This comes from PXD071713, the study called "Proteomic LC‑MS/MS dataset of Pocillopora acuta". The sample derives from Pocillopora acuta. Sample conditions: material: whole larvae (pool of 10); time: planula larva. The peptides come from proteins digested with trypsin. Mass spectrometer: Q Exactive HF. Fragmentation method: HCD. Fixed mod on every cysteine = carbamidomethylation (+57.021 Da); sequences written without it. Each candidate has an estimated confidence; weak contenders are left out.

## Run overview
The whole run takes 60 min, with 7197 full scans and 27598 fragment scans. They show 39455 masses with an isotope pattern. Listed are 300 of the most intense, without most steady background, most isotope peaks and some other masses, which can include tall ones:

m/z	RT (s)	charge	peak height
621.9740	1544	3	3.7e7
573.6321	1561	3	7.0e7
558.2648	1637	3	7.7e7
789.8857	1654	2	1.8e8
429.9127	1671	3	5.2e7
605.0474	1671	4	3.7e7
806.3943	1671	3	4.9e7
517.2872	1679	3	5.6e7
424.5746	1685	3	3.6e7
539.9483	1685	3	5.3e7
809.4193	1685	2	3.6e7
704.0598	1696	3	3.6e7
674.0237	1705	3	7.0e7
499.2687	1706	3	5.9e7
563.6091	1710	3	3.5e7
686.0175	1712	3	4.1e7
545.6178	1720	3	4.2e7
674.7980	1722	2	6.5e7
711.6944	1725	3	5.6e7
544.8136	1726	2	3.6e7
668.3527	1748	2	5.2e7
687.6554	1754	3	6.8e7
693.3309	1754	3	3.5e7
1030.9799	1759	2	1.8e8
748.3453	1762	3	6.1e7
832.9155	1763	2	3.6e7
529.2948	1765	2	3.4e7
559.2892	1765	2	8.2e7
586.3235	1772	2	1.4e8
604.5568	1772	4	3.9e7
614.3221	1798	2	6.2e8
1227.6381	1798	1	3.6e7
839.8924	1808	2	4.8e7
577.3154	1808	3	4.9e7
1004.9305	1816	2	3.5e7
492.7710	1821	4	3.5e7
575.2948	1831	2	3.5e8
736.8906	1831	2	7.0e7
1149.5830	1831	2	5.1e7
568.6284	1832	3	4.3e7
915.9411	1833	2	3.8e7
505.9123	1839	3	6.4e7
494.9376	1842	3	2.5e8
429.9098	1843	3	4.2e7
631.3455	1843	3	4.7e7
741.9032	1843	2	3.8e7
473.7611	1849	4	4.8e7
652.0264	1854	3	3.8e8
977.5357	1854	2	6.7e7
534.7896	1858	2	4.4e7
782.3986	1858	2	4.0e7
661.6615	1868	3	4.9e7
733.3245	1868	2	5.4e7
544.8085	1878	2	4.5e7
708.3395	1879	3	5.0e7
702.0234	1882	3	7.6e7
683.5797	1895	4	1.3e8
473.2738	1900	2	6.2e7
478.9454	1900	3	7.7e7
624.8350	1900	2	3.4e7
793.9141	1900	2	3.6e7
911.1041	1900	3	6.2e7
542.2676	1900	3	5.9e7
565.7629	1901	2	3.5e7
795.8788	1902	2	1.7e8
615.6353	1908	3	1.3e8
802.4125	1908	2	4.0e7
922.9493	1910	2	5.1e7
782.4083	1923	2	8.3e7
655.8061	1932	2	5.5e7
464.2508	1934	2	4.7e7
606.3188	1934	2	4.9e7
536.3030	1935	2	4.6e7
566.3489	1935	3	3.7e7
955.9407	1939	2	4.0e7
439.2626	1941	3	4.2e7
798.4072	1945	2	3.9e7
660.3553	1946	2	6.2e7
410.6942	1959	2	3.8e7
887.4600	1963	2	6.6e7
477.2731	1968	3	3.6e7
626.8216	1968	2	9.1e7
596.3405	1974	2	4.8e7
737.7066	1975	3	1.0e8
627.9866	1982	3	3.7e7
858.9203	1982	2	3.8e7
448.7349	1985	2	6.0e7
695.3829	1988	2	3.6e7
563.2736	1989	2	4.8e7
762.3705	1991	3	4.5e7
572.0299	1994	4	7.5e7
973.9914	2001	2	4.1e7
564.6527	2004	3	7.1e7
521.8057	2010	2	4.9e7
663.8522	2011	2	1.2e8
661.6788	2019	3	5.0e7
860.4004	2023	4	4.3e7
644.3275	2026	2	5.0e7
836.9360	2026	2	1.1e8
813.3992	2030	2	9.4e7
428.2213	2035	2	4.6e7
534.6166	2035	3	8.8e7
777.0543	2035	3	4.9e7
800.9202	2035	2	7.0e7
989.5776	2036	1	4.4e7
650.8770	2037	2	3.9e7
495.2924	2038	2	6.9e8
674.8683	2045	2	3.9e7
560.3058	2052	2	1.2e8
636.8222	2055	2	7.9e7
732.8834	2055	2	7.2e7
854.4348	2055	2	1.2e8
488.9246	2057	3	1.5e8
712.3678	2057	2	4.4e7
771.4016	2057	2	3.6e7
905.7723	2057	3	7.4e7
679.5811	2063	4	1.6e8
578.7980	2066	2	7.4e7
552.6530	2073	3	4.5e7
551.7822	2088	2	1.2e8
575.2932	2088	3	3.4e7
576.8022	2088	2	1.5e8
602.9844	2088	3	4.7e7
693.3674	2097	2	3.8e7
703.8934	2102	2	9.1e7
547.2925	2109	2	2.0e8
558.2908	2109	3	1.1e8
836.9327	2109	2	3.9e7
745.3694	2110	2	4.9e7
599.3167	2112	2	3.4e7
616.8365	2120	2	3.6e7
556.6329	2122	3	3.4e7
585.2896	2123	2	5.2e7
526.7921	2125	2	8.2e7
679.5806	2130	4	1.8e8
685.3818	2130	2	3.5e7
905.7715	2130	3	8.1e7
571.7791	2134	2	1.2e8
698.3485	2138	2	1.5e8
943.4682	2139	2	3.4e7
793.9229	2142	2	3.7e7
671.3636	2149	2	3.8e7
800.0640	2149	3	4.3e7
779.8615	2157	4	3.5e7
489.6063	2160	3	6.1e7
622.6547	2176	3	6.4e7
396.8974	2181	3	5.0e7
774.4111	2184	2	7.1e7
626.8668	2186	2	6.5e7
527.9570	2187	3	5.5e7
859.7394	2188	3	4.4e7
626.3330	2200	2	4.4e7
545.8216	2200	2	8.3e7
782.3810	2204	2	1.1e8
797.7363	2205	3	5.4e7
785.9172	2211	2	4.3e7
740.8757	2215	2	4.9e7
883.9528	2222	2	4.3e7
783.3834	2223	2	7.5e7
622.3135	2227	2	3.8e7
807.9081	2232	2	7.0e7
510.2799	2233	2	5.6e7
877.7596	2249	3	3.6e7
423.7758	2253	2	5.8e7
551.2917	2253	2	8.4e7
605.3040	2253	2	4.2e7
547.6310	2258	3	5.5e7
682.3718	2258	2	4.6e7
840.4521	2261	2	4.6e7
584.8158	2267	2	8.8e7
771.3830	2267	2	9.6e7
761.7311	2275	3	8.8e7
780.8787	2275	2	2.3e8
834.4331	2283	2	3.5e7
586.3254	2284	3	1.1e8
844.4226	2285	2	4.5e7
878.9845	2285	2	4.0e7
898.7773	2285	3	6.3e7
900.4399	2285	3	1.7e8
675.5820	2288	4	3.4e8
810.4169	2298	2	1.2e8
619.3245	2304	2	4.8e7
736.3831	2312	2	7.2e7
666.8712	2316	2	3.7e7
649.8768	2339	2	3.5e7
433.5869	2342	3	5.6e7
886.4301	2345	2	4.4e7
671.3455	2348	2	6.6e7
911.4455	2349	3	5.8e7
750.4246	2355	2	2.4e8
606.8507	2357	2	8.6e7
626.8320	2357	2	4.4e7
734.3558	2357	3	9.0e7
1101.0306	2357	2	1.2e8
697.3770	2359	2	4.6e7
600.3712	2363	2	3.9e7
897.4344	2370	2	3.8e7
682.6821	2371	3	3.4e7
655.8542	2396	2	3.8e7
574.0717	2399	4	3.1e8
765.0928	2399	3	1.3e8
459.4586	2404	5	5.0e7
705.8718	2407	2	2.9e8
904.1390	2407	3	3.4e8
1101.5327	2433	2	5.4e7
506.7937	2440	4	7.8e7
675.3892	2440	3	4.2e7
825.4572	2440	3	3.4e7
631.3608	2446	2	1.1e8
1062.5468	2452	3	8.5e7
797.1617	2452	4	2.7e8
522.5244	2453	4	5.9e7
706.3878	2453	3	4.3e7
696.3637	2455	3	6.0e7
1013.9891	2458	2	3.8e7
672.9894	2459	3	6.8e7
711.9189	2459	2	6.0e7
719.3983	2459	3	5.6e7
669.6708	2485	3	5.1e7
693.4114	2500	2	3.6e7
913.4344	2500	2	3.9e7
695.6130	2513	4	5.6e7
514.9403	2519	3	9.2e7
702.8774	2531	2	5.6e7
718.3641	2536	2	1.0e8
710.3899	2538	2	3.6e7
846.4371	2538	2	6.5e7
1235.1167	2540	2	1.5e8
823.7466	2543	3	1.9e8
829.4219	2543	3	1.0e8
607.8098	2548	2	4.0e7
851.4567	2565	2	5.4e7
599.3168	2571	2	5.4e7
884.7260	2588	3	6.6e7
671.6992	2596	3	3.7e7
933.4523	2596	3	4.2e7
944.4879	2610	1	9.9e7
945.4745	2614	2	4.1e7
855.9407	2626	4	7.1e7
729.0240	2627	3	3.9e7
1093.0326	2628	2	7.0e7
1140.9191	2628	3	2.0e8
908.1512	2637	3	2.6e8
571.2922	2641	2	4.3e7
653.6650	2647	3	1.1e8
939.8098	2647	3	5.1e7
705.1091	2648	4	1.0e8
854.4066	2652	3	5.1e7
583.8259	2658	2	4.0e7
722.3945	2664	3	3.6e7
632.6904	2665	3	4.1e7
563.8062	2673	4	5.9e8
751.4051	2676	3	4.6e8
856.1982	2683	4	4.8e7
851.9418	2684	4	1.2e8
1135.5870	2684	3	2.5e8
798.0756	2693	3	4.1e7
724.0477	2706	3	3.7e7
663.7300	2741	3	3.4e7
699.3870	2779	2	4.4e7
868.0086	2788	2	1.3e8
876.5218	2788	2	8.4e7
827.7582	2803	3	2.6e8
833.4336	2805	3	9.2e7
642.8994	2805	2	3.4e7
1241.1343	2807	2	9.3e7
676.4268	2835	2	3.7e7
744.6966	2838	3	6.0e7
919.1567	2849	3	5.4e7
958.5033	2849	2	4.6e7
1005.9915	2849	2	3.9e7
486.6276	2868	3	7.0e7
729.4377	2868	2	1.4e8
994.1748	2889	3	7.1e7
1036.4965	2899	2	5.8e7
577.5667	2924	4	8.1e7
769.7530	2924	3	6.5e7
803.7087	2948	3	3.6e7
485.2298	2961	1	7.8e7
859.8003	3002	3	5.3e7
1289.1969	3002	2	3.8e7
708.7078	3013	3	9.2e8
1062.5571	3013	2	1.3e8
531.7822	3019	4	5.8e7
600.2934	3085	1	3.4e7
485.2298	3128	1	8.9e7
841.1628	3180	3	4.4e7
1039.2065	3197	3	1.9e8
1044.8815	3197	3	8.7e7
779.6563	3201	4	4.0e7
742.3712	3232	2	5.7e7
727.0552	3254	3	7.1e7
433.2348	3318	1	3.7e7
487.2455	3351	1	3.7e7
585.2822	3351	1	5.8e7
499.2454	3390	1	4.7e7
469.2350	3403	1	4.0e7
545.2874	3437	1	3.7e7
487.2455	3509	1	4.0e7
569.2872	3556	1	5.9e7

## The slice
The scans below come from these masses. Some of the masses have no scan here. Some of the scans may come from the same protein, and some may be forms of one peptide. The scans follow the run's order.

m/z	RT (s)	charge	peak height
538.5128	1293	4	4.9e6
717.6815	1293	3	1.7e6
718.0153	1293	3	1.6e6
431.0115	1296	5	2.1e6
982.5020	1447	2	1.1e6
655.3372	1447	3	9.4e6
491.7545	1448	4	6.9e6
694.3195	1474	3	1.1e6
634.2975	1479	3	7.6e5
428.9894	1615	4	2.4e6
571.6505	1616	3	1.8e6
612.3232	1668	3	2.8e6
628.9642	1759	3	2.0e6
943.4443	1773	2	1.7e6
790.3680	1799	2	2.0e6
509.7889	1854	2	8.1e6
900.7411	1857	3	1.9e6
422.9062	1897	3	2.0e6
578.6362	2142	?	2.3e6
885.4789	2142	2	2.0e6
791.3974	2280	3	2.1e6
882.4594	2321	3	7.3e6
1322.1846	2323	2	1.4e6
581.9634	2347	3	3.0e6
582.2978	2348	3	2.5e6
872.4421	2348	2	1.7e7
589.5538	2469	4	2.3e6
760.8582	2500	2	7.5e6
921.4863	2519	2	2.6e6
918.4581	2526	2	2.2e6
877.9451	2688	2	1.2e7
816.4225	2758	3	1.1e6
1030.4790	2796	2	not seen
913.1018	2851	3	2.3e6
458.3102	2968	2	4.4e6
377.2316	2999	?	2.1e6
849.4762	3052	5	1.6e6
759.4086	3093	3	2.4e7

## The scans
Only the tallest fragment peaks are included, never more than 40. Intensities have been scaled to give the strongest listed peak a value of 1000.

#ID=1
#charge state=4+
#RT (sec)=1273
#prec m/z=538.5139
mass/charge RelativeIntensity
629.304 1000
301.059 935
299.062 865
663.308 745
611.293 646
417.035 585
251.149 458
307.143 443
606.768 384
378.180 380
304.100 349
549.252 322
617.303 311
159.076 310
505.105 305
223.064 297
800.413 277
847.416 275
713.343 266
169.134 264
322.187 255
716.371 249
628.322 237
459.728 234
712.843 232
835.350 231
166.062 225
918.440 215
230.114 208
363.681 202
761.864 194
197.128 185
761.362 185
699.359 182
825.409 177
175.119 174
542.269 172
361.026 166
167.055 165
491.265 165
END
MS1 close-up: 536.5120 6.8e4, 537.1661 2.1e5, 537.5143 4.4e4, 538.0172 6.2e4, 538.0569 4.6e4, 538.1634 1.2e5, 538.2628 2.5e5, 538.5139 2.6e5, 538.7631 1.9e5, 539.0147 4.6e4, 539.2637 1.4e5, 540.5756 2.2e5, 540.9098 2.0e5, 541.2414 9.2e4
Sequences that fit:
1. VTHGFSGADLTEICQRACK isolated at M+1 [0.30]
Assignments:
  629.304 b6
  611.293 b6-18
  307.143 y2
  378.180 y3
  761.864 y13^2+i
  761.362 y13^2
  542.269 b5

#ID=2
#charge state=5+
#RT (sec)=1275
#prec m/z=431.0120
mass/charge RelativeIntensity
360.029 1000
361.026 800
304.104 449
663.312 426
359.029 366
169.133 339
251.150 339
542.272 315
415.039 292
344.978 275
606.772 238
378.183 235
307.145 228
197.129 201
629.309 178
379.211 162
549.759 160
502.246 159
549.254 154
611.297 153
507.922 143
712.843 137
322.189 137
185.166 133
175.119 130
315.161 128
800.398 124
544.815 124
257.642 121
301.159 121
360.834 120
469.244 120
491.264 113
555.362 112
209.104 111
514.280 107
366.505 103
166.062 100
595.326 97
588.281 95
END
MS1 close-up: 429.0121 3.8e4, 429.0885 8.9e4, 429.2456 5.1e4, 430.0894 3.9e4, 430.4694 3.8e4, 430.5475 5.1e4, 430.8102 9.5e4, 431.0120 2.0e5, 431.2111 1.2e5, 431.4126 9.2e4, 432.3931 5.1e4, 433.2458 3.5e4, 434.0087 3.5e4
Sequences that fit: unassigned

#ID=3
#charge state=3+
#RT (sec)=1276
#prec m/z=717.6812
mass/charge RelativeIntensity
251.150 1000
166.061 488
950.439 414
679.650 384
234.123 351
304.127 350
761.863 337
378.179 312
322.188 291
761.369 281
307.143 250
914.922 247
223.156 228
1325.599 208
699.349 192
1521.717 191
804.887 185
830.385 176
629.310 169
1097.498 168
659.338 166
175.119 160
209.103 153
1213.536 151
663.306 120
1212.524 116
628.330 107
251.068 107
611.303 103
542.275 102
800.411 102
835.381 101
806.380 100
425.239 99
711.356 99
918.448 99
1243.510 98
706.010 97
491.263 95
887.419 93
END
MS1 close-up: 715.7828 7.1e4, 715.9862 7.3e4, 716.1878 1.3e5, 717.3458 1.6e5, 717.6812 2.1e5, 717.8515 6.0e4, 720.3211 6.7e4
Sequences that fit:
1. VTHGFSGADLTEICQRACK isolated at M+1 [0.50]
Assignments:
  378.179 y3
  761.369 y13^2
  307.143 y2
  1521.717 y13
  804.887 y14^2
  629.310 b6
  611.303 b6-18
  542.275 b5
  711.356 prec-18^3
  918.448 y7-17

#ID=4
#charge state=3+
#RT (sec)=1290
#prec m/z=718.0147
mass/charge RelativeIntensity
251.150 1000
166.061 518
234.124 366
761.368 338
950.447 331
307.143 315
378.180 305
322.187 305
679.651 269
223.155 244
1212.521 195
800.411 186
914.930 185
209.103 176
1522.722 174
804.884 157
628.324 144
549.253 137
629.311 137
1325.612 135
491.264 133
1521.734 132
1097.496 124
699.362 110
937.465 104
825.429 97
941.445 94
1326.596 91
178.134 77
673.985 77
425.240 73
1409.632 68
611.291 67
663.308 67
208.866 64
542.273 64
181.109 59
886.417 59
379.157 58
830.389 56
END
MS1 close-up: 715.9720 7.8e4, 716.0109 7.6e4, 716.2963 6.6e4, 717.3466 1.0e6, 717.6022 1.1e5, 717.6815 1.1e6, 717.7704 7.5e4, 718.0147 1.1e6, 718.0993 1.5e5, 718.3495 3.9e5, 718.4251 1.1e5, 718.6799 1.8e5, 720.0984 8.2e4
Sequences that fit:
1. VTHGFSGADLTEICQRACK isolated at M+2 [0.50]
Assignments:
  761.368 y13^2
  307.143 y2
  378.180 y3
  804.884 y14^2
  629.311 b6
  1521.734 y13
  611.291 b6-18
  542.273 b5

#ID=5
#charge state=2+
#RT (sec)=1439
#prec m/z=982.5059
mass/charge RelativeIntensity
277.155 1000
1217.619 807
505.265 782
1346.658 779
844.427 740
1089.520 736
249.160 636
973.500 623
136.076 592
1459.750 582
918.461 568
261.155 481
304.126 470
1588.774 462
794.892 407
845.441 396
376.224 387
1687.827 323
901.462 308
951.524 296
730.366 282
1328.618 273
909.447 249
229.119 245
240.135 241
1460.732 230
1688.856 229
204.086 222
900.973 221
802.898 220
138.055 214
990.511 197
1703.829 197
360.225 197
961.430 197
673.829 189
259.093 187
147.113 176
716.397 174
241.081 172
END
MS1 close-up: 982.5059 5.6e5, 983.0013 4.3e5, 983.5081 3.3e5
Sequences that fit:
1. YLVEIEKDEEREAVGGK [0.99]
Assignments:
  277.155 b2
  1217.619 y11
  505.265 b4
  1346.658 y12
  844.427 y15^2
  1089.520 y10
  249.160 a2
  973.500 prec-18^2
  136.076 Imm-Y
  1459.750 y13
  261.155 y3
  1588.774 y14
  794.892 y14^2
  845.441 y8
  376.224 b3
  1687.827 y15
  730.366 y13^2
  1328.618 y12-18
  909.447 b16^2
  229.119 int(VE)
  900.973 y16^2
  802.898 b13^2
  990.511 b8
  1703.829 b14
  360.225 y4
  673.829 y12^2
  259.093 int(EE)
  147.113 y1
  716.397 y7
  241.081 int(EE-18)

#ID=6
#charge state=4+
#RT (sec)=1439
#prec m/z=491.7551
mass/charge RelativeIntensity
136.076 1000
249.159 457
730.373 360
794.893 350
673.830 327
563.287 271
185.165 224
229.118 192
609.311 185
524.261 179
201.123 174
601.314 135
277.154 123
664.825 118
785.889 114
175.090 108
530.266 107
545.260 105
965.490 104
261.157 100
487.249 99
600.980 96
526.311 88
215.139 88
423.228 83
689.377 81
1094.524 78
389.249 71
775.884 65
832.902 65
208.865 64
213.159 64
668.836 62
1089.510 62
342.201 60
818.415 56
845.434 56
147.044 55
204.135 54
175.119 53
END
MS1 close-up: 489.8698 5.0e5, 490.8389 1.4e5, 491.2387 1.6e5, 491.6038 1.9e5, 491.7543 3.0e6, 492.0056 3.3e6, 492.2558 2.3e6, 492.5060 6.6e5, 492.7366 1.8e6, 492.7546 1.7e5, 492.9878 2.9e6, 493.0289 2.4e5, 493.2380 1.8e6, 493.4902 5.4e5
Same neutral mass as scan 5, at another charge and at about the same time. The peaks in common include scan 5's b2, y3, y8, y10, y12^2, y13^2 and y14^2.
Sequences that fit:
1. YLVEIEKDEEREAVGGK [0.99]
Assignments:
  136.076 Imm-Y
  249.159 a2
  730.373 y13^2
  794.893 y14^2
  673.830 y12^2
  563.287 y15^3
  185.165 int(LV-28)
  229.118 int(VE)
  609.311 y11^2
  201.123 int(VE-28)
  601.314 y16^3+i
  277.154 b2
  664.825 y12-18^2
  785.889 y14-18^2
  530.266 y14^3
  545.260 y10^2
  261.157 y3
  487.249 y13^3
  600.980 y16^3
  423.228 y8^2
  213.159 int(LV)
  1089.510 y10
  342.201 int(LVE)
  845.434 y8
  204.135 y2

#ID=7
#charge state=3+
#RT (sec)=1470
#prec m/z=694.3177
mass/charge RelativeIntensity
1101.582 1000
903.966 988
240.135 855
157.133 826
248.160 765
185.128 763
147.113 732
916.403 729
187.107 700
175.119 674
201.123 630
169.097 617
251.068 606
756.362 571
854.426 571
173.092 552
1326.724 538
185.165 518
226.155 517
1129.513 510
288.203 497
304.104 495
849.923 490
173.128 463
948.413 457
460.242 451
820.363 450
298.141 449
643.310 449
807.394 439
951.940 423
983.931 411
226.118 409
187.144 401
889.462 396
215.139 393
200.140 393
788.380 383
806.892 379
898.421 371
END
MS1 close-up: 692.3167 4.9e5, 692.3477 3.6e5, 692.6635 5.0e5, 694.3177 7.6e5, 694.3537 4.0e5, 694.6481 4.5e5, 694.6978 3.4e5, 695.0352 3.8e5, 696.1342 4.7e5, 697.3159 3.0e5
Sequences that fit:
1. LAEQAERYDDM(ox)VTYMTK isolated at M+1 [0.80]
Assignments:
  157.133 a2
  248.160 y2
  185.128 b2
  147.113 y1
  948.413 y15^2
  643.310 y5
  983.931 y16^2

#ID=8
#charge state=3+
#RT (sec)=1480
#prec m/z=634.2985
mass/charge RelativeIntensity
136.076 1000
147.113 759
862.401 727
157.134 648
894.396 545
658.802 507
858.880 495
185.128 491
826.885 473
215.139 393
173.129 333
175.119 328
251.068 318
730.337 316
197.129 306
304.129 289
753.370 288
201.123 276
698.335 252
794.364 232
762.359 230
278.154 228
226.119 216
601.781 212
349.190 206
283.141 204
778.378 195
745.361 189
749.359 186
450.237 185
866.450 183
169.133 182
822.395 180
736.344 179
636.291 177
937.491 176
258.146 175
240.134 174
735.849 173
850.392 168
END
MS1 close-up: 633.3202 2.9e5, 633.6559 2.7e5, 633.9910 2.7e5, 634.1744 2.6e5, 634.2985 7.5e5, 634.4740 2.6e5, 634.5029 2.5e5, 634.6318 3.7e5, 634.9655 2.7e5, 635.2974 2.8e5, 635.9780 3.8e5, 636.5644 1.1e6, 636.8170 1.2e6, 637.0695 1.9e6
Sequences that fit:
1. IAEQAERYEDM(ox)VTAMK [0.99]
Assignments:
  136.076 Imm-Y
  147.113 y1
  862.401 y15-64^2
  157.134 a2
  894.396 y15^2
  858.880 y14^2
  185.128 b2
  826.885 y14-64^2
  730.337 y12^2
  304.129 int(TAM)
  698.335 y12-64^2
  794.364 y13^2
  762.359 y13-64^2
  278.154 y2
  349.190 y3
  450.237 y4

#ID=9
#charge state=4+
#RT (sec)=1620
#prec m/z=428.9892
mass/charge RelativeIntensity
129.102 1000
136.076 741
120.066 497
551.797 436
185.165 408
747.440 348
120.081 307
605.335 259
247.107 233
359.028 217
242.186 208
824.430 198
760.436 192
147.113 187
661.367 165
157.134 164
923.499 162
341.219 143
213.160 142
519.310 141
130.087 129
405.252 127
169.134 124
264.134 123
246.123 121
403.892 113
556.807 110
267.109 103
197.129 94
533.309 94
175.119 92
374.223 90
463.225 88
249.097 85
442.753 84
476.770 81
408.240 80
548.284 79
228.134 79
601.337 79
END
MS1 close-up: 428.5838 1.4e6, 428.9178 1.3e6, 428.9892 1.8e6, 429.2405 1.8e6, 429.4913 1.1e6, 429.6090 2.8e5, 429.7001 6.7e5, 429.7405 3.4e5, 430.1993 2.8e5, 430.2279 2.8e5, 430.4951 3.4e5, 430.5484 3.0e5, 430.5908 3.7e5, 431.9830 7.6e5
Sequences that fit:
1. LVQYPVEHPDKFLK [0.99]
Assignments:
  129.102 y1-18
  136.076 Imm-Y
  185.165 a2
  747.440 y6
  120.081 Imm-F
  605.335 y10^2
  242.186 y2-18
  147.113 y1
  341.219 b3
  213.160 b2
  130.087 y1-17
  403.892 y10^3
  556.807 y9^2
  374.223 y6^2
  442.753 y7^2
  601.337 b5

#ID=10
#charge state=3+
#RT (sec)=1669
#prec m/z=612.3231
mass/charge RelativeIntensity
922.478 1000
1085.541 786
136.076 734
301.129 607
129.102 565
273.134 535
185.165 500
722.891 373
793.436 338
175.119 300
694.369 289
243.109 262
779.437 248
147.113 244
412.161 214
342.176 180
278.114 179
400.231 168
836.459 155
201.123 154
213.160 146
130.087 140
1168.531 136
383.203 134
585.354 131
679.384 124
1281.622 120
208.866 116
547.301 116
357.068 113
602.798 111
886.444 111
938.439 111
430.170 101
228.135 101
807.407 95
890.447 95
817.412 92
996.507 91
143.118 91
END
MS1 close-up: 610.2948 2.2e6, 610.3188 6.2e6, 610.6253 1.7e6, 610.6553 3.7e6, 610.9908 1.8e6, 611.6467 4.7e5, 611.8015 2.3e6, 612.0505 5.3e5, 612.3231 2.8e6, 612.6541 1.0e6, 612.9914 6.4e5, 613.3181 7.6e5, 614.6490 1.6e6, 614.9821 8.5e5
Sequences that fit:
1. VINQVLTEMDGM(ox)NVKK [0.80]
2. VINQVLTEM(ox)DGMNVKK [0.10]
Assignments (best match):
  129.102 y1-18
  185.165 a2
  147.113 y1
  213.160 b2
  130.087 y1-17
  1168.531 y10
  1281.622 y11
  938.439 y8
  807.407 y7

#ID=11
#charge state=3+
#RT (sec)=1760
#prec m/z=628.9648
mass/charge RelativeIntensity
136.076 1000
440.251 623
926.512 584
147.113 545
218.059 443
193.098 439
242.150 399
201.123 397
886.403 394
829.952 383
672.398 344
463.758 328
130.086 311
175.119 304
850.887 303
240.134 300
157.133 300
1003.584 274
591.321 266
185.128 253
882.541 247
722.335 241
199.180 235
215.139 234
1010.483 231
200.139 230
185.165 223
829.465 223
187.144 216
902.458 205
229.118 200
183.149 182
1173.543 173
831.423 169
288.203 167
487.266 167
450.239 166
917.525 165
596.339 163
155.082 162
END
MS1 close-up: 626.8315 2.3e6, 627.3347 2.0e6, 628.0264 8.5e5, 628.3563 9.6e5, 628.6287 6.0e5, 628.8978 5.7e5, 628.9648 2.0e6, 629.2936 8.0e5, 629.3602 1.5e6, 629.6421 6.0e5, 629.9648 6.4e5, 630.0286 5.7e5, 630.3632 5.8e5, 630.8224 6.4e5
Compared with scan 8, this peptide measures about 16.00 Da lighter. Shared peaks include scan 8's b2, y1 and y4. Shifted by that mass, divided by the ion's charge: scan 8's y12^2 to 722.335, y14^2 to 850.887, y15^2 to 886.403.
Sequences that fit:
1. IAEQAERYEDMVTAMK [0.90]
Assignments:
  136.076 Imm-Y
  147.113 y1
  886.403 y15^2
  130.086 y1-17
  850.887 y14^2
  157.133 a2
  185.128 b2
  722.335 y12^2
  450.239 y4

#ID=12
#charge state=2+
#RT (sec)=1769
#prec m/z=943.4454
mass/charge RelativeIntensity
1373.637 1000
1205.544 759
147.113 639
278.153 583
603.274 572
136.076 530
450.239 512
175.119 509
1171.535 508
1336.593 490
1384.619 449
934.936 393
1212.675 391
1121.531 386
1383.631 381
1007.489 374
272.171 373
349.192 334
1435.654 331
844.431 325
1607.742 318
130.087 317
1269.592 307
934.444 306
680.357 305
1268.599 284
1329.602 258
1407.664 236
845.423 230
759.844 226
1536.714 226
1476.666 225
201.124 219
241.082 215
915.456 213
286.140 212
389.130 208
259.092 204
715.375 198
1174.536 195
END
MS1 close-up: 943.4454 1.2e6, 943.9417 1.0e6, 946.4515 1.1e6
Sequences that fit:
1. IAEQAERYEDMVTAMK isolated at M+1 [0.90]
Assignments:
  1205.544 b10
  147.113 y1
  278.153 y2
  603.274 b10^2
  136.076 Imm-Y
  450.239 y4
  1336.593 b11
  349.192 y3
  1435.654 b12
  1607.742 b14
  130.087 y1-17
  934.444 prec-17^2
  1407.664 a12
  759.844 b13-18^2
  1536.714 b13
  201.124 int(VT)

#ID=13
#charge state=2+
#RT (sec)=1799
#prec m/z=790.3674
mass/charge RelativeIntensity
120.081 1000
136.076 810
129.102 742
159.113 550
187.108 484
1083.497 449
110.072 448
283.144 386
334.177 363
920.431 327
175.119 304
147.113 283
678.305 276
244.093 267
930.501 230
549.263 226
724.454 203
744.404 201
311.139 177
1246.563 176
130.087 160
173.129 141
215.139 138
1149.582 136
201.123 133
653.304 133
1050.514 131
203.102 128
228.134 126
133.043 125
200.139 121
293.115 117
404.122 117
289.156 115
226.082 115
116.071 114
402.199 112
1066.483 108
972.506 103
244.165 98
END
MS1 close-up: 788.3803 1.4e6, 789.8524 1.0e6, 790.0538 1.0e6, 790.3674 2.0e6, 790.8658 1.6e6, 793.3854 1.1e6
Sequences that fit:
1. SVFYYEIENNSSK [0.99]
Assignments:
  120.081 Imm-F
  136.076 Imm-Y
  129.102 y1-18
  159.113 a2
  187.108 b2
  1083.497 y9
  283.144 int(FY-28)
  334.177 b3
  920.431 y8
  147.113 y1
  678.305 y6
  244.093 int(EN)
  549.263 y5
  311.139 int(FY)
  1246.563 y10
  130.087 y1-17
  293.115 int(YE)
  226.082 int(EN-18)

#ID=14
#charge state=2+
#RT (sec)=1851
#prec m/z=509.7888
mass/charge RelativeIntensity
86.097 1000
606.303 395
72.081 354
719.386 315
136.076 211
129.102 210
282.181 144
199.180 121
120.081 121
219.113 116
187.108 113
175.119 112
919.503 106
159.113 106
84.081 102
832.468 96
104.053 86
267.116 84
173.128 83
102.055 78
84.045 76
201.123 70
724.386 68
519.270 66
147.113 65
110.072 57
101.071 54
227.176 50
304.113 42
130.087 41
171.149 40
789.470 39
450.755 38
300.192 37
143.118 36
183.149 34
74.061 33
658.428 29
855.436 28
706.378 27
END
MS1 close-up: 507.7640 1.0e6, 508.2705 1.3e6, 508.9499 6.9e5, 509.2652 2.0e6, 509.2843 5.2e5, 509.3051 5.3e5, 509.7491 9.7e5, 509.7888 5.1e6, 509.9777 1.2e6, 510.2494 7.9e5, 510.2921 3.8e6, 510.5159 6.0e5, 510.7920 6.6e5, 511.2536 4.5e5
Sequences that fit:
1. VSILSACLR [0.99]
Assignments:
  86.097 Imm-L/I
  606.303 y5
  72.081 Imm-V
  719.386 y6
  282.181 b3-18
  199.180 int(IL-28)
  187.108 b2
  175.119 y1
  919.503 y8
  159.113 a2
  832.468 y7
  173.128 int(SI-28)
  201.123 int(SI)
  519.270 y4
  227.176 int(IL)
  300.192 b3

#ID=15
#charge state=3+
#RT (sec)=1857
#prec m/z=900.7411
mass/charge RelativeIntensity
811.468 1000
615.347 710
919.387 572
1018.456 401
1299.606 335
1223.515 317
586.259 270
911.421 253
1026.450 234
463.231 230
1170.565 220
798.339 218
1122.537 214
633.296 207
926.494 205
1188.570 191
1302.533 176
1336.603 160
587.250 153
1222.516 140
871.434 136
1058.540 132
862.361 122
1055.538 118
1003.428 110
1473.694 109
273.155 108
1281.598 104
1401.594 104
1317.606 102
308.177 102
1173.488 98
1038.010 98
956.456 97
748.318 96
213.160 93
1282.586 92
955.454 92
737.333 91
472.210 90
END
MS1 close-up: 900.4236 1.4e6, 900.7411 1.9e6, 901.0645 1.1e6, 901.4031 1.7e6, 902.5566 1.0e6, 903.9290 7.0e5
Sequences that fit:
1. ERADNPDLDM(ox)EVEDEDPVPEITR [0.90]
Assignments:
  811.468 y7
  615.347 y5
  1299.606 y11
  586.259 b5
  911.421 b8
  1026.450 b9
  1170.565 y10
  798.339 b7
  926.494 y8
  1302.533 b11
  587.250 b10^2
  1055.538 y9
  1281.598 y11-18
  1401.594 b12
  308.177 y5^2
  1173.488 b10
  1282.586 y11-17

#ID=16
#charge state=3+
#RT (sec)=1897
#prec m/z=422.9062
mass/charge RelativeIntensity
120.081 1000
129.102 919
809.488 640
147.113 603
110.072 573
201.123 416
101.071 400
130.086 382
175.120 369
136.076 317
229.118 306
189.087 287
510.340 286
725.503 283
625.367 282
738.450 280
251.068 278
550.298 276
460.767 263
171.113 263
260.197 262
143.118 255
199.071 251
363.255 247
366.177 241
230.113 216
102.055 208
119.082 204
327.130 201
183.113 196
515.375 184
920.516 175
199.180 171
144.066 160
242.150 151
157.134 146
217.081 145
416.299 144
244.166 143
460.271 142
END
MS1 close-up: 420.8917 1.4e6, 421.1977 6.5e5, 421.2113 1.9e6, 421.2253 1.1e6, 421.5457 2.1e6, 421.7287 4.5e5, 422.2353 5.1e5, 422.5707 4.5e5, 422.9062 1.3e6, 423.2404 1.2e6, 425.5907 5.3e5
Sequences that fit:
1. IDTQALDHLIK [0.99]
Assignments:
  129.102 y1-18
  809.488 y7
  147.113 y1
  110.072 Imm-H
  201.123 a2
  101.071 Imm-Q
  130.086 y1-17
  229.118 b2
  510.340 y4
  625.367 y5
  738.450 y6
  460.767 y8-17^2
  260.197 y2
  366.177 int(LDH)
  920.516 y8-17
  460.271 y8-18^2

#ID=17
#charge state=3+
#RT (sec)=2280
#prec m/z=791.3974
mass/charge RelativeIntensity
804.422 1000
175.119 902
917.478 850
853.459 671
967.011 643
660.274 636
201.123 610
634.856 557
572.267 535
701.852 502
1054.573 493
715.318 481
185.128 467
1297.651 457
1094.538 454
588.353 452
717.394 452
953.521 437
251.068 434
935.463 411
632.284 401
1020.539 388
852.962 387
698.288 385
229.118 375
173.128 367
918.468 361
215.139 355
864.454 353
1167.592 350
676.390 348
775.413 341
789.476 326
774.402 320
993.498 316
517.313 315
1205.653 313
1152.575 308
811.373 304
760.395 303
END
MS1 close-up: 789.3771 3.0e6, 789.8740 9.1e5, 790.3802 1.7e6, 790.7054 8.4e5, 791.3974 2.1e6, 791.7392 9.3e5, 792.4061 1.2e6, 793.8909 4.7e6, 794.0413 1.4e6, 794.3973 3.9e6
Sequences that fit:
1. LDDAKEDSYKDSTLIM(ox)QLLR isolated at M+2 [0.80]
Assignments:
  175.119 y1
  201.123 a2
  632.284 b11-17^2
  229.118 b2
  676.390 y5
  789.476 y6
  1205.653 y10

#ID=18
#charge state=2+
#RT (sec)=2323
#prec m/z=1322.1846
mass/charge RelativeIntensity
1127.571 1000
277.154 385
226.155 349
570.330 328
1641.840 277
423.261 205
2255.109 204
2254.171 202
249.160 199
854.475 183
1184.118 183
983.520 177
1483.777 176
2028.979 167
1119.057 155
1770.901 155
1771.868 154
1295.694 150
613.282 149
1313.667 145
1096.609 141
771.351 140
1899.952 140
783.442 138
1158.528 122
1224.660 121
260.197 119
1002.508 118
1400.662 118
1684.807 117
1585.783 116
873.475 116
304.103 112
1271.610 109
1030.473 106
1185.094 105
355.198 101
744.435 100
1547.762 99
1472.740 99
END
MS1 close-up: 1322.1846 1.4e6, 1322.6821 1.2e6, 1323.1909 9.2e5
Sequences that fit:
1. YLLPKEEEGTSTAQLEANVFYLK [0.99]
Assignments:
  1127.571 y20^2
  277.154 b2
  226.155 int(PK)
  570.330 y4
  1641.840 y15
  423.261 y3
  249.160 a2
  854.475 y7
  1184.118 y21^2
  983.520 y8
  1483.777 y13
  2028.979 y18
  1119.057 y20-17^2
  1770.901 y16
  1771.868 b16-18
  1295.694 y11
  613.282 int(PKEEE)
  1313.667 prec-17^2
  1096.609 y9
  1899.952 y17
  783.442 y6
  1224.660 y10
  260.197 y2
  1002.508 b8
  873.475 b7
  355.198 int(PKE)
  744.435 b6
  1547.762 b14

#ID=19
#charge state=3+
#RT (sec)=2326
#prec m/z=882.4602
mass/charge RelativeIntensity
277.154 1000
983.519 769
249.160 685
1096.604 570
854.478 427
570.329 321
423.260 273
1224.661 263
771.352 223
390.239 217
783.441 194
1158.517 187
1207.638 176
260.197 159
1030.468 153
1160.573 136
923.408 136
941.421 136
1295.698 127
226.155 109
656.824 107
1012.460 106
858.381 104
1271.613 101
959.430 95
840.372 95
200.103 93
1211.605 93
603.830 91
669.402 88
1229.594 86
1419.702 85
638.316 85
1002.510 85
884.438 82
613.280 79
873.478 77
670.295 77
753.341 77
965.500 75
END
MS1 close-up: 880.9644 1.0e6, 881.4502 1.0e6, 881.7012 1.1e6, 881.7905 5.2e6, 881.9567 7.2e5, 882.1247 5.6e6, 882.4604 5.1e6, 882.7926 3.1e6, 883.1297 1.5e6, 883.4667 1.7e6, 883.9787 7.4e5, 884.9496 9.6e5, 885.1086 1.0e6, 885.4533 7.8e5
Sequences that fit:
1. YLLPKEEEGTSTAQLEANVFYLK isolated at M+2 [0.99]
Assignments:
  277.154 b2
  983.519 y8
  249.160 a2
  1096.604 y9
  854.478 y7
  570.329 y4
  423.260 y3
  1224.661 y10
  390.239 b3
  783.441 y6
  1207.638 y10-17
  260.197 y2
  1160.573 b10
  1295.698 y11
  226.155 int(PK)
  200.103 int(AQ)
  603.830 y10-18^2
  669.402 y5
  1229.594 b11-18
  1419.702 b13
  1002.510 b8
  613.280 int(PKEEE)
  873.478 b7
  965.500 y8-18

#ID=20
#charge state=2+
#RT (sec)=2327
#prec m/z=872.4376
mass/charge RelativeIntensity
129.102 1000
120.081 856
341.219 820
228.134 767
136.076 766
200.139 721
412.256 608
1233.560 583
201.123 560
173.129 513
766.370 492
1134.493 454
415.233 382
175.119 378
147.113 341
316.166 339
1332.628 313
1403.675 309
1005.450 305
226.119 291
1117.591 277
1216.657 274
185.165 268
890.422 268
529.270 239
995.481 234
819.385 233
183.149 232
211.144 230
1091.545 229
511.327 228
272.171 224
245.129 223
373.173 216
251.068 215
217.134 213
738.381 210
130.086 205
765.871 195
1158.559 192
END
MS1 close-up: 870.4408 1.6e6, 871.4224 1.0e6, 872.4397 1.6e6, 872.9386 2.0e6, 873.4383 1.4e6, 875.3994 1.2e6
Sequences that fit:
1. NLLAVVEDATNQEEAK [0.99]
Assignments:
  129.102 y1-18
  341.219 b3
  228.134 b2
  200.139 a2
  412.256 b4
  1233.560 y11
  201.123 y2-17
  1134.493 y10
  147.113 y1
  1332.628 y12
  1403.675 y13
  1005.450 y9
  890.422 y8
  819.385 y7
  511.327 b5
  130.086 y1-17

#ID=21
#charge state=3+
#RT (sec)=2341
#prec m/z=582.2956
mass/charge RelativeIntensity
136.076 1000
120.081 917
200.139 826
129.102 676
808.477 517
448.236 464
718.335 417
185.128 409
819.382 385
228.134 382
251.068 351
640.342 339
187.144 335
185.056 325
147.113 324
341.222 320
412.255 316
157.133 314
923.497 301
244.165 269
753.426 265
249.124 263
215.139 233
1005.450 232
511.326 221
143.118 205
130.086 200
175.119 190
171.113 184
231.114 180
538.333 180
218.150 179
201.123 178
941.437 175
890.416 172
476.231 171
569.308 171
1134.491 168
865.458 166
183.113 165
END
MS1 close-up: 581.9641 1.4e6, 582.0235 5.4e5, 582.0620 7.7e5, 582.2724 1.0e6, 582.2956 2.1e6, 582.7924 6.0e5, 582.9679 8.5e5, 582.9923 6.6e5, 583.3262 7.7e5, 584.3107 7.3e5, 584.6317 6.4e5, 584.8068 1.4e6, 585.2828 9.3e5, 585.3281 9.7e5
Sequences that fit:
1. NLLAVVEDATNQEEAK isolated at M+1 [0.99]
Assignments:
  200.139 a2
  129.102 y1-18
  718.335 y6
  819.382 y7
  228.134 b2
  147.113 y1
  341.222 b3
  412.255 b4
  1005.450 y9
  511.326 b5
  130.086 y1-17
  218.150 y2
  201.123 y2-17
  890.416 y8
  476.231 y4
  1134.491 y10

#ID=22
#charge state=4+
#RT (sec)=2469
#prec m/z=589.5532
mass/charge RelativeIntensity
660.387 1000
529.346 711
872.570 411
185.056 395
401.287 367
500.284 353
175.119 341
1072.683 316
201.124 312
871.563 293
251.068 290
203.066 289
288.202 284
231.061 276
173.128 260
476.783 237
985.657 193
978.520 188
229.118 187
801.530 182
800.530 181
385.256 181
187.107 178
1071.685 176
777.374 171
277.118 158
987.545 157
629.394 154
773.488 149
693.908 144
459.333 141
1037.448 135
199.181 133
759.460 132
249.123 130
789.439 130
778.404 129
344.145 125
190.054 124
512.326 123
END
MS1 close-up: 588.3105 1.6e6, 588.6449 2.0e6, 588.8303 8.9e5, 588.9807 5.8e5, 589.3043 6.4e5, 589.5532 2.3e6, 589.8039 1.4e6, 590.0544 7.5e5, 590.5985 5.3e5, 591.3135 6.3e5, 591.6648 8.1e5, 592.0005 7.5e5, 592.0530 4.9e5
Sequences that fit:
1. LDDAKEDSYKDSTLIMQLLR isolated at M+1 [0.90]
Assignments:
  660.387 y5
  529.346 y4
  401.287 y3
  175.119 y1
  201.124 a2
  288.202 y2
  229.118 b2
  1037.448 b9
  344.145 b3

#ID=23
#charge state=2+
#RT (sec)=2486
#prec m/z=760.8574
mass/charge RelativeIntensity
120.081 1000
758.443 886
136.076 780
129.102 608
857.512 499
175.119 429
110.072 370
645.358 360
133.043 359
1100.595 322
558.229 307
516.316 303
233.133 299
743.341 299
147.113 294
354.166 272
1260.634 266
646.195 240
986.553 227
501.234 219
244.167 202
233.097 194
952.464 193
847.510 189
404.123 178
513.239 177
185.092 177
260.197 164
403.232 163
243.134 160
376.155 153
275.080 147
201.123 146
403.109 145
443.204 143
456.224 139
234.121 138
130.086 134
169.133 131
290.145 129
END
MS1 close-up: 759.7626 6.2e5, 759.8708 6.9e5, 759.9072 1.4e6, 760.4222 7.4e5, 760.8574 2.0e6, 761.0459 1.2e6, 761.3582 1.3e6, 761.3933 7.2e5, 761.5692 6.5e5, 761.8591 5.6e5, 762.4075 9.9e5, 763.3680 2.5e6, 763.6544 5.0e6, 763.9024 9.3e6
Sequences that fit:
1. EMCNEVLELIDR [0.99]
Assignments:
  758.443 y6
  857.512 y7
  175.119 y1
  645.358 y5
  133.043 Imm-C(cam)
  1100.595 y9
  516.316 y4
  1260.634 y10
  646.195 b5-18
  986.553 y8
  233.097 a2
  404.123 int(CNE)
  403.232 y3
  403.109 b3-18
  290.145 y2

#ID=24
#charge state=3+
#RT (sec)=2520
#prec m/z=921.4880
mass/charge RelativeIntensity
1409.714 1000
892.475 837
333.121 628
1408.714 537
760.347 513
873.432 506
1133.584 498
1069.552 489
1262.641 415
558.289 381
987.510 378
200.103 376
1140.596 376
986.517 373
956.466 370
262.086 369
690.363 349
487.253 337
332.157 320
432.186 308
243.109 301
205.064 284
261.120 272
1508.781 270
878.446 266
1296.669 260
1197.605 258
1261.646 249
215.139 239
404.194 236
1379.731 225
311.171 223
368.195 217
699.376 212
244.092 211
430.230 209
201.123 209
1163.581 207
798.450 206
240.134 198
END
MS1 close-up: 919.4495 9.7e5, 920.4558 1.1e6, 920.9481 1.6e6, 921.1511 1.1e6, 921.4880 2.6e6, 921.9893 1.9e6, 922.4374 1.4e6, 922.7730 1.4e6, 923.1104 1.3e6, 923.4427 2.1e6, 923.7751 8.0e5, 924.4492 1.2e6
Sequences that fit:
1. KVVDYTTAKEYADSLAIPFLETSAK isolated at M+2 [0.55]
Assignments:
  892.475 y8
  1069.552 y20-18^2
  878.446 b8
  201.123 y2-17

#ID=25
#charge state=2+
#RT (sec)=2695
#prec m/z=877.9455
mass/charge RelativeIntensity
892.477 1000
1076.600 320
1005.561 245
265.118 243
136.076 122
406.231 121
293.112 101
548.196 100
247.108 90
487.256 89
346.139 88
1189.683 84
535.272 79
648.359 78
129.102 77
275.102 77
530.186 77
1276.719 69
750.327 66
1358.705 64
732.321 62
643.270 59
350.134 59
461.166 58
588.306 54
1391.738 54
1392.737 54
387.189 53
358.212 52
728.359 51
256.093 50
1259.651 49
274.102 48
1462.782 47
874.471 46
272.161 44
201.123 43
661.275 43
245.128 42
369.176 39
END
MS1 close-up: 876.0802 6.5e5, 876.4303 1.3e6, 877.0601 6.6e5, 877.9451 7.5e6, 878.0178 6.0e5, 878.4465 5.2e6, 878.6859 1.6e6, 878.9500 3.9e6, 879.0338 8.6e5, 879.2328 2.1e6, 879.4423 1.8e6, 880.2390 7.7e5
Sequences that fit:
1. EYADSLAIPFLETSAK [0.99]
Assignments:
  892.477 y8
  1076.600 y10
  1005.561 y9
  265.118 a2
  136.076 Imm-Y
  406.231 y4
  293.112 b2
  548.196 b5-18
  487.256 int(PFLE)
  346.139 b3-18
  1189.683 y11
  535.272 y5
  648.359 y6
  129.102 y1-18
  275.102 b2-18
  1276.719 y12
  750.327 b7
  732.321 b7-18
  350.134 int(YAD)
  461.166 b4-18
  588.306 int(PFLET)
  1391.738 y13
  1392.737 y13+i
  387.189 int(ADSL)
  358.212 int(IPF)
  256.093 int(ADS-18)
  274.102 int(ADS)
  1462.782 y14
  874.471 y8-18
  272.161 int(SLA)
  201.123 y2-17
  661.275 b6-18
  245.128 int(PF)

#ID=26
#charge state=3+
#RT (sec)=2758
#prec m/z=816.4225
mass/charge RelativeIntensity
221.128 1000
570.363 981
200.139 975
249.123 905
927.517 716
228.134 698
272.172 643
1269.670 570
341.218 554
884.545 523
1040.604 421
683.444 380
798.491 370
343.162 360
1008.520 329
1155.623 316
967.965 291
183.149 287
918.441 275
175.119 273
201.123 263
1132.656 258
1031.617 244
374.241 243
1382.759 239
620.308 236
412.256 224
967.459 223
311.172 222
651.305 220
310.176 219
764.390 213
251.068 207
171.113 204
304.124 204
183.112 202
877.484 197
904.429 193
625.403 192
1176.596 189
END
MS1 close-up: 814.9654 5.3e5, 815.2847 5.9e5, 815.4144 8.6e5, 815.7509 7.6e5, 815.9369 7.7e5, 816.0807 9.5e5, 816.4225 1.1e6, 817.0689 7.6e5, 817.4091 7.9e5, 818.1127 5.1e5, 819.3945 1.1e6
Sequences that fit:
1. NLLAVVEDATNQEEAKVFYYK isolated at M+3 [0.90]
Assignments:
  200.139 a2
  228.134 b2
  341.218 b3
  967.965 y16^2+i
  620.308 y4
  412.256 b4
  967.459 y16^2
  310.176 y2
  1176.596 y9

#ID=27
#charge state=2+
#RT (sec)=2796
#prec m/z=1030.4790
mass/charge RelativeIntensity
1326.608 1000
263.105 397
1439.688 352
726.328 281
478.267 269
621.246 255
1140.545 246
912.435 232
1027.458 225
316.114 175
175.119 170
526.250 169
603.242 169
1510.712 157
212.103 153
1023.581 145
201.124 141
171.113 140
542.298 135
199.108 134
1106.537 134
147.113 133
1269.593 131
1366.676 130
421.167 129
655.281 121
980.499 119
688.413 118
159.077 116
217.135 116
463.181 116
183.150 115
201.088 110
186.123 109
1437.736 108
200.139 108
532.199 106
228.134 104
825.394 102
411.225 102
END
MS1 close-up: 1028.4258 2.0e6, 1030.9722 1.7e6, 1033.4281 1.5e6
Sequences that fit:
1. SAFDEAIGELDSVAEDTYK [0.90]
Assignments:
  1326.608 y12
  1439.688 y13
  726.328 y6
  621.246 b6
  1140.545 y10
  912.435 y8
  1027.458 y9
  316.114 int(DEA)
  526.250 y4
  603.242 b6-18
  1510.712 y14
  171.113 int(IG)
  147.113 y1
  1269.593 y11
  421.167 b4
  655.281 y5
  159.077 b2
  463.181 int(AFDE)
  201.088 int(EA)
  532.199 b5-18
  825.394 y7
  411.225 y3

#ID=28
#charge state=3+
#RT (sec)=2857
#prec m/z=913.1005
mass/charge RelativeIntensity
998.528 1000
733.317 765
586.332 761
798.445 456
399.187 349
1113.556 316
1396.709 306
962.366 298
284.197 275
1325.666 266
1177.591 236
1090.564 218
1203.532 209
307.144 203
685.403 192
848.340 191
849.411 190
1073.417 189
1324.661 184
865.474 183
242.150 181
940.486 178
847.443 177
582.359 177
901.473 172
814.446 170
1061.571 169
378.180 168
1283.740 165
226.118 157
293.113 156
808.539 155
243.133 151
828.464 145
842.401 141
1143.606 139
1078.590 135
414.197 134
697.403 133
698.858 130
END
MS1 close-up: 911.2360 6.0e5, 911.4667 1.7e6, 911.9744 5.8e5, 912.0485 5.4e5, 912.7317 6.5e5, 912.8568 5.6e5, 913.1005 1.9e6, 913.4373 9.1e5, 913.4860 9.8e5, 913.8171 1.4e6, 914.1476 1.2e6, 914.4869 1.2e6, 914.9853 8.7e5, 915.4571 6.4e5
Sequences that fit:
1. LGLALNYSVFYYEIQNDPEEACK isolated at M+1 [0.90]
Assignments:
  733.317 y6
  284.197 b3
  1203.532 y10
  307.144 y2
  848.340 y7
  1073.417 y9-17
  242.150 int(GLA)
  582.359 b6
  814.446 b8-18
  1061.571 b10-17
  378.180 y3
  1078.590 b10

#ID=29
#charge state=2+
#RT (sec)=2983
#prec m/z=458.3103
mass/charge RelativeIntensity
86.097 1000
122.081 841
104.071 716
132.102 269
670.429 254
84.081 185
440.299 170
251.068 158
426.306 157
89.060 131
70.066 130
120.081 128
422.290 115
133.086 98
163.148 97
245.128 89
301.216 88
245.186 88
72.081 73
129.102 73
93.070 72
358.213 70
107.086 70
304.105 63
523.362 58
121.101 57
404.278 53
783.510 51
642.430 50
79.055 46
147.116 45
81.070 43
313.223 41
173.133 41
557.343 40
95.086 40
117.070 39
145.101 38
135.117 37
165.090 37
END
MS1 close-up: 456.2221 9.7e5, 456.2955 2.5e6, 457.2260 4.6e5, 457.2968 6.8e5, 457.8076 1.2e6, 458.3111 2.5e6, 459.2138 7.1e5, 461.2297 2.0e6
Sequences that fit:
1. KAILPFLL isolated at M+1 [0.80]
Assignments:
  86.097 Imm-L/I
  132.102 y1
  670.429 b6
  84.081 Imm-K-17
  426.306 b4
  70.066 Imm-P
  120.081 Imm-F
  245.186 y2
  358.213 int(LPF)
  523.362 b5
  783.510 b7
  642.430 a6
  313.223 b3

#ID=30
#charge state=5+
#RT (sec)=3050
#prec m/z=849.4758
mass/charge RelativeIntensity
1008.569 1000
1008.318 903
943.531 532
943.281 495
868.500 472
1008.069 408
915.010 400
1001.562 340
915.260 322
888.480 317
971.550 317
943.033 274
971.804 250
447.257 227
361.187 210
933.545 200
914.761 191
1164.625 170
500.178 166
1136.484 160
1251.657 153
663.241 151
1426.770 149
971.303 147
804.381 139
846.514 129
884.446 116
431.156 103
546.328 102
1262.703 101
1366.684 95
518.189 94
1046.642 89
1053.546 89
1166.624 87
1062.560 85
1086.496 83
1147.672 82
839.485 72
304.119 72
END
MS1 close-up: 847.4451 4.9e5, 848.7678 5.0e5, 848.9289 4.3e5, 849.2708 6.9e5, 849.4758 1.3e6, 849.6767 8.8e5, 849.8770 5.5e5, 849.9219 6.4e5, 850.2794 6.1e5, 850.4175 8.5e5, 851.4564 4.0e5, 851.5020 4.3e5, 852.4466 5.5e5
Sequences that fit: none found

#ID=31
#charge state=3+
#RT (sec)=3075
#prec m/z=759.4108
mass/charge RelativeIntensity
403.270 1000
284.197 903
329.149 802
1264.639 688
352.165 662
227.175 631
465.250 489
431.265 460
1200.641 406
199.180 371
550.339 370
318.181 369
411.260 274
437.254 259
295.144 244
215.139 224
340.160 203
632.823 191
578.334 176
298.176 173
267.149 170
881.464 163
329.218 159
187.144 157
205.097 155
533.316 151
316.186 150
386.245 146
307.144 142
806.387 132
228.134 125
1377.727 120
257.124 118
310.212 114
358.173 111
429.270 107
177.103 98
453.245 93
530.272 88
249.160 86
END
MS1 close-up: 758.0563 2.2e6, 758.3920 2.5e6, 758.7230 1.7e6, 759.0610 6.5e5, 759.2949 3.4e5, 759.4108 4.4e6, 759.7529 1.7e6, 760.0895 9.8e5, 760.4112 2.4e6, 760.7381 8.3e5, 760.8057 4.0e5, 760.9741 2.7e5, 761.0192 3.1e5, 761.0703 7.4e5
Sequences that fit:
1. AGQTITLTIIPTFIFEHM(ox)VK [0.90]
Assignments:
  1264.639 y10
  1200.641 y10-64
  340.160 b4-18
  632.823 y10^2
  329.218 y3-64
  806.387 y6
  1377.727 y11
  257.124 b3
  358.173 b4
  453.245 b5-18
  530.272 y4

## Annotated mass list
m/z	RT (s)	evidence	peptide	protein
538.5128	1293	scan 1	VTHGFSGADLTEICQRACK isolated at M+1 (only a guess)	vesicle-fusing ATPase (A0A3M6UGG9), if the peptide is right
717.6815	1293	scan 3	VTHGFSGADLTEICQRACK isolated at M+1 (uncertain)	vesicle-fusing ATPase (A0A3M6UGG9), if the peptide is right
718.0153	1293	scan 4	VTHGFSGADLTEICQRACK isolated at M+2 (only a guess)	vesicle-fusing ATPase (A0A3M6UGG9), if the peptide is right
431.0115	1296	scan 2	no label	-
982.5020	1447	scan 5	YLVEIEKDEEREAVGGK	14-3-3 domain-containing protein (A0A3M6TLH9)
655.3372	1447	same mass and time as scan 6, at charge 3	YLVEIEKDEEREAVGGK	14-3-3 domain-containing protein (A0A3M6TLH9)
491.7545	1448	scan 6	YLVEIEKDEEREAVGGK	14-3-3 domain-containing protein (A0A3M6TLH9)
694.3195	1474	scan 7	LAEQAERYDDM(ox)VTYMTK isolated at M+1 (uncertain)	14-3-3 domain-containing protein (A0A3M6TLH9), if the peptide is right
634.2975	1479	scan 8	IAEQAERYEDM(ox)VTAMK	14-3-3 domain-containing protein (A0A3M6TLH9)
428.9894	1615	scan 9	LVQYPVEHPDKFLK	vesicle-fusing ATPase (A0A3M6UGG9)
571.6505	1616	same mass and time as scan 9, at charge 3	LVQYPVEHPDKFLK	vesicle-fusing ATPase (A0A3M6UGG9)
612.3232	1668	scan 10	VINQVLTEMDGM(ox)NVKK (site uncertain)	vesicle-fusing ATPase (A0A3M6UGG9)
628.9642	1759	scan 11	IAEQAERYEDMVTAMK	14-3-3 domain-containing protein (A0A3M6TLH9)
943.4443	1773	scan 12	IAEQAERYEDMVTAMK isolated at M+1	14-3-3 domain-containing protein (A0A3M6TLH9)
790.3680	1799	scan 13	SVFYYEIENNSSK	14-3-3 domain-containing protein (A0A3M6TLH9)
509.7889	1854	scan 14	VSILSACLR	vesicle-fusing ATPase (A0A3M6UGG9)
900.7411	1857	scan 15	ERADNPDLDM(ox)EVEDEDPVPEITR	vesicle-fusing ATPase (A0A3M6UGG9)
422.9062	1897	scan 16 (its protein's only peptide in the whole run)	IDTQALDHLIK	Pericentriolar material 1 protein C-terminal domain-containing protein (A0A3M6UT08) (rests on one peptide)
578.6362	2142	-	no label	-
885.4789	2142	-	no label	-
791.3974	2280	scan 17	LDDAKEDSYKDSTLIM(ox)QLLR isolated at M+2 (uncertain)	14-3-3 domain-containing protein (A0A3M6TLH9), if the peptide is right
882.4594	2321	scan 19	YLLPKEEEGTSTAQLEANVFYLK isolated at M+2	14-3-3 domain-containing protein (A0A3M6TLH9)
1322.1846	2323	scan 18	YLLPKEEEGTSTAQLEANVFYLK	14-3-3 domain-containing protein (A0A3M6TLH9)
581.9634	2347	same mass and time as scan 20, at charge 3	NLLAVVEDATNQEEAK	14-3-3 domain-containing protein (A0A3M6TLH9)
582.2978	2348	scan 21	NLLAVVEDATNQEEAK isolated at M+1	14-3-3 domain-containing protein (A0A3M6TLH9)
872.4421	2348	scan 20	NLLAVVEDATNQEEAK	14-3-3 domain-containing protein (A0A3M6TLH9)
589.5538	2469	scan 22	LDDAKEDSYKDSTLIMQLLR isolated at M+1	14-3-3 domain-containing protein (A0A3M6TLH9)
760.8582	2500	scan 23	EMCNEVLELIDR	14-3-3 domain-containing protein (A0A3M6TLH9)
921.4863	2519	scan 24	KVVDYTTAKEYADSLAIPFLETSAK isolated at M+2 (uncertain)	Ras-related protein Rab-1A (A0A3M6U070), if the peptide is right
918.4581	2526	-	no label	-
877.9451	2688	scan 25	EYADSLAIPFLETSAK	Ras-related protein Rab-1A (A0A3M6U070)
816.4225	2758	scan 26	NLLAVVEDATNQEEAKVFYYK isolated at M+3	14-3-3 domain-containing protein (A0A3M6TLH9)
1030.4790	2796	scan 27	SAFDEAIGELDSVAEDTYK	14-3-3 domain-containing protein (A0A3M6TLH9)
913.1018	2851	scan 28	LGLALNYSVFYYEIQNDPEEACK isolated at M+1	14-3-3 domain-containing protein (A0A3M6TLH9)
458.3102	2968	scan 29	KAILPFLL isolated at M+1 (uncertain)	very-long-chain enoyl-CoA reductase (A0A3M6TD16), if the peptide is right
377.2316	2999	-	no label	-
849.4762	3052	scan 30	no label	-
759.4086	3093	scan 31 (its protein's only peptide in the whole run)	AGQTITLTIIPTFIFEHM(ox)VK	PDZ domain-containing protein (A0A3M6TBF7) (rests on one peptide)

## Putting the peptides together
- Scans 5, 6, 8, 11, 12, 13, 18, 19, 20, 21, 22, 23, 26, 27 and 28: 10 peptides of 14-3-3 domain-containing protein (pdam_00009842, A0A3M6TLH9, Pocillopora damicornis). These scans cover residues 105-125, 182-194, 210-229, 269-284, 355-389, 397-413, 437-459 and 463-481 of its 507 residues. Scans 7 and 17 may belong here too.
- Scans 9, 10, 14 and 15: 4 peptides of vesicle-fusing ATPase (pdam_00022400, A0A3M6UGG9, Pocillopora damicornis). These scans cover residues 487-500, 595-610, 649-657 and 707-729 of its 808 residues. Scans 1, 3 and 4 may belong here too.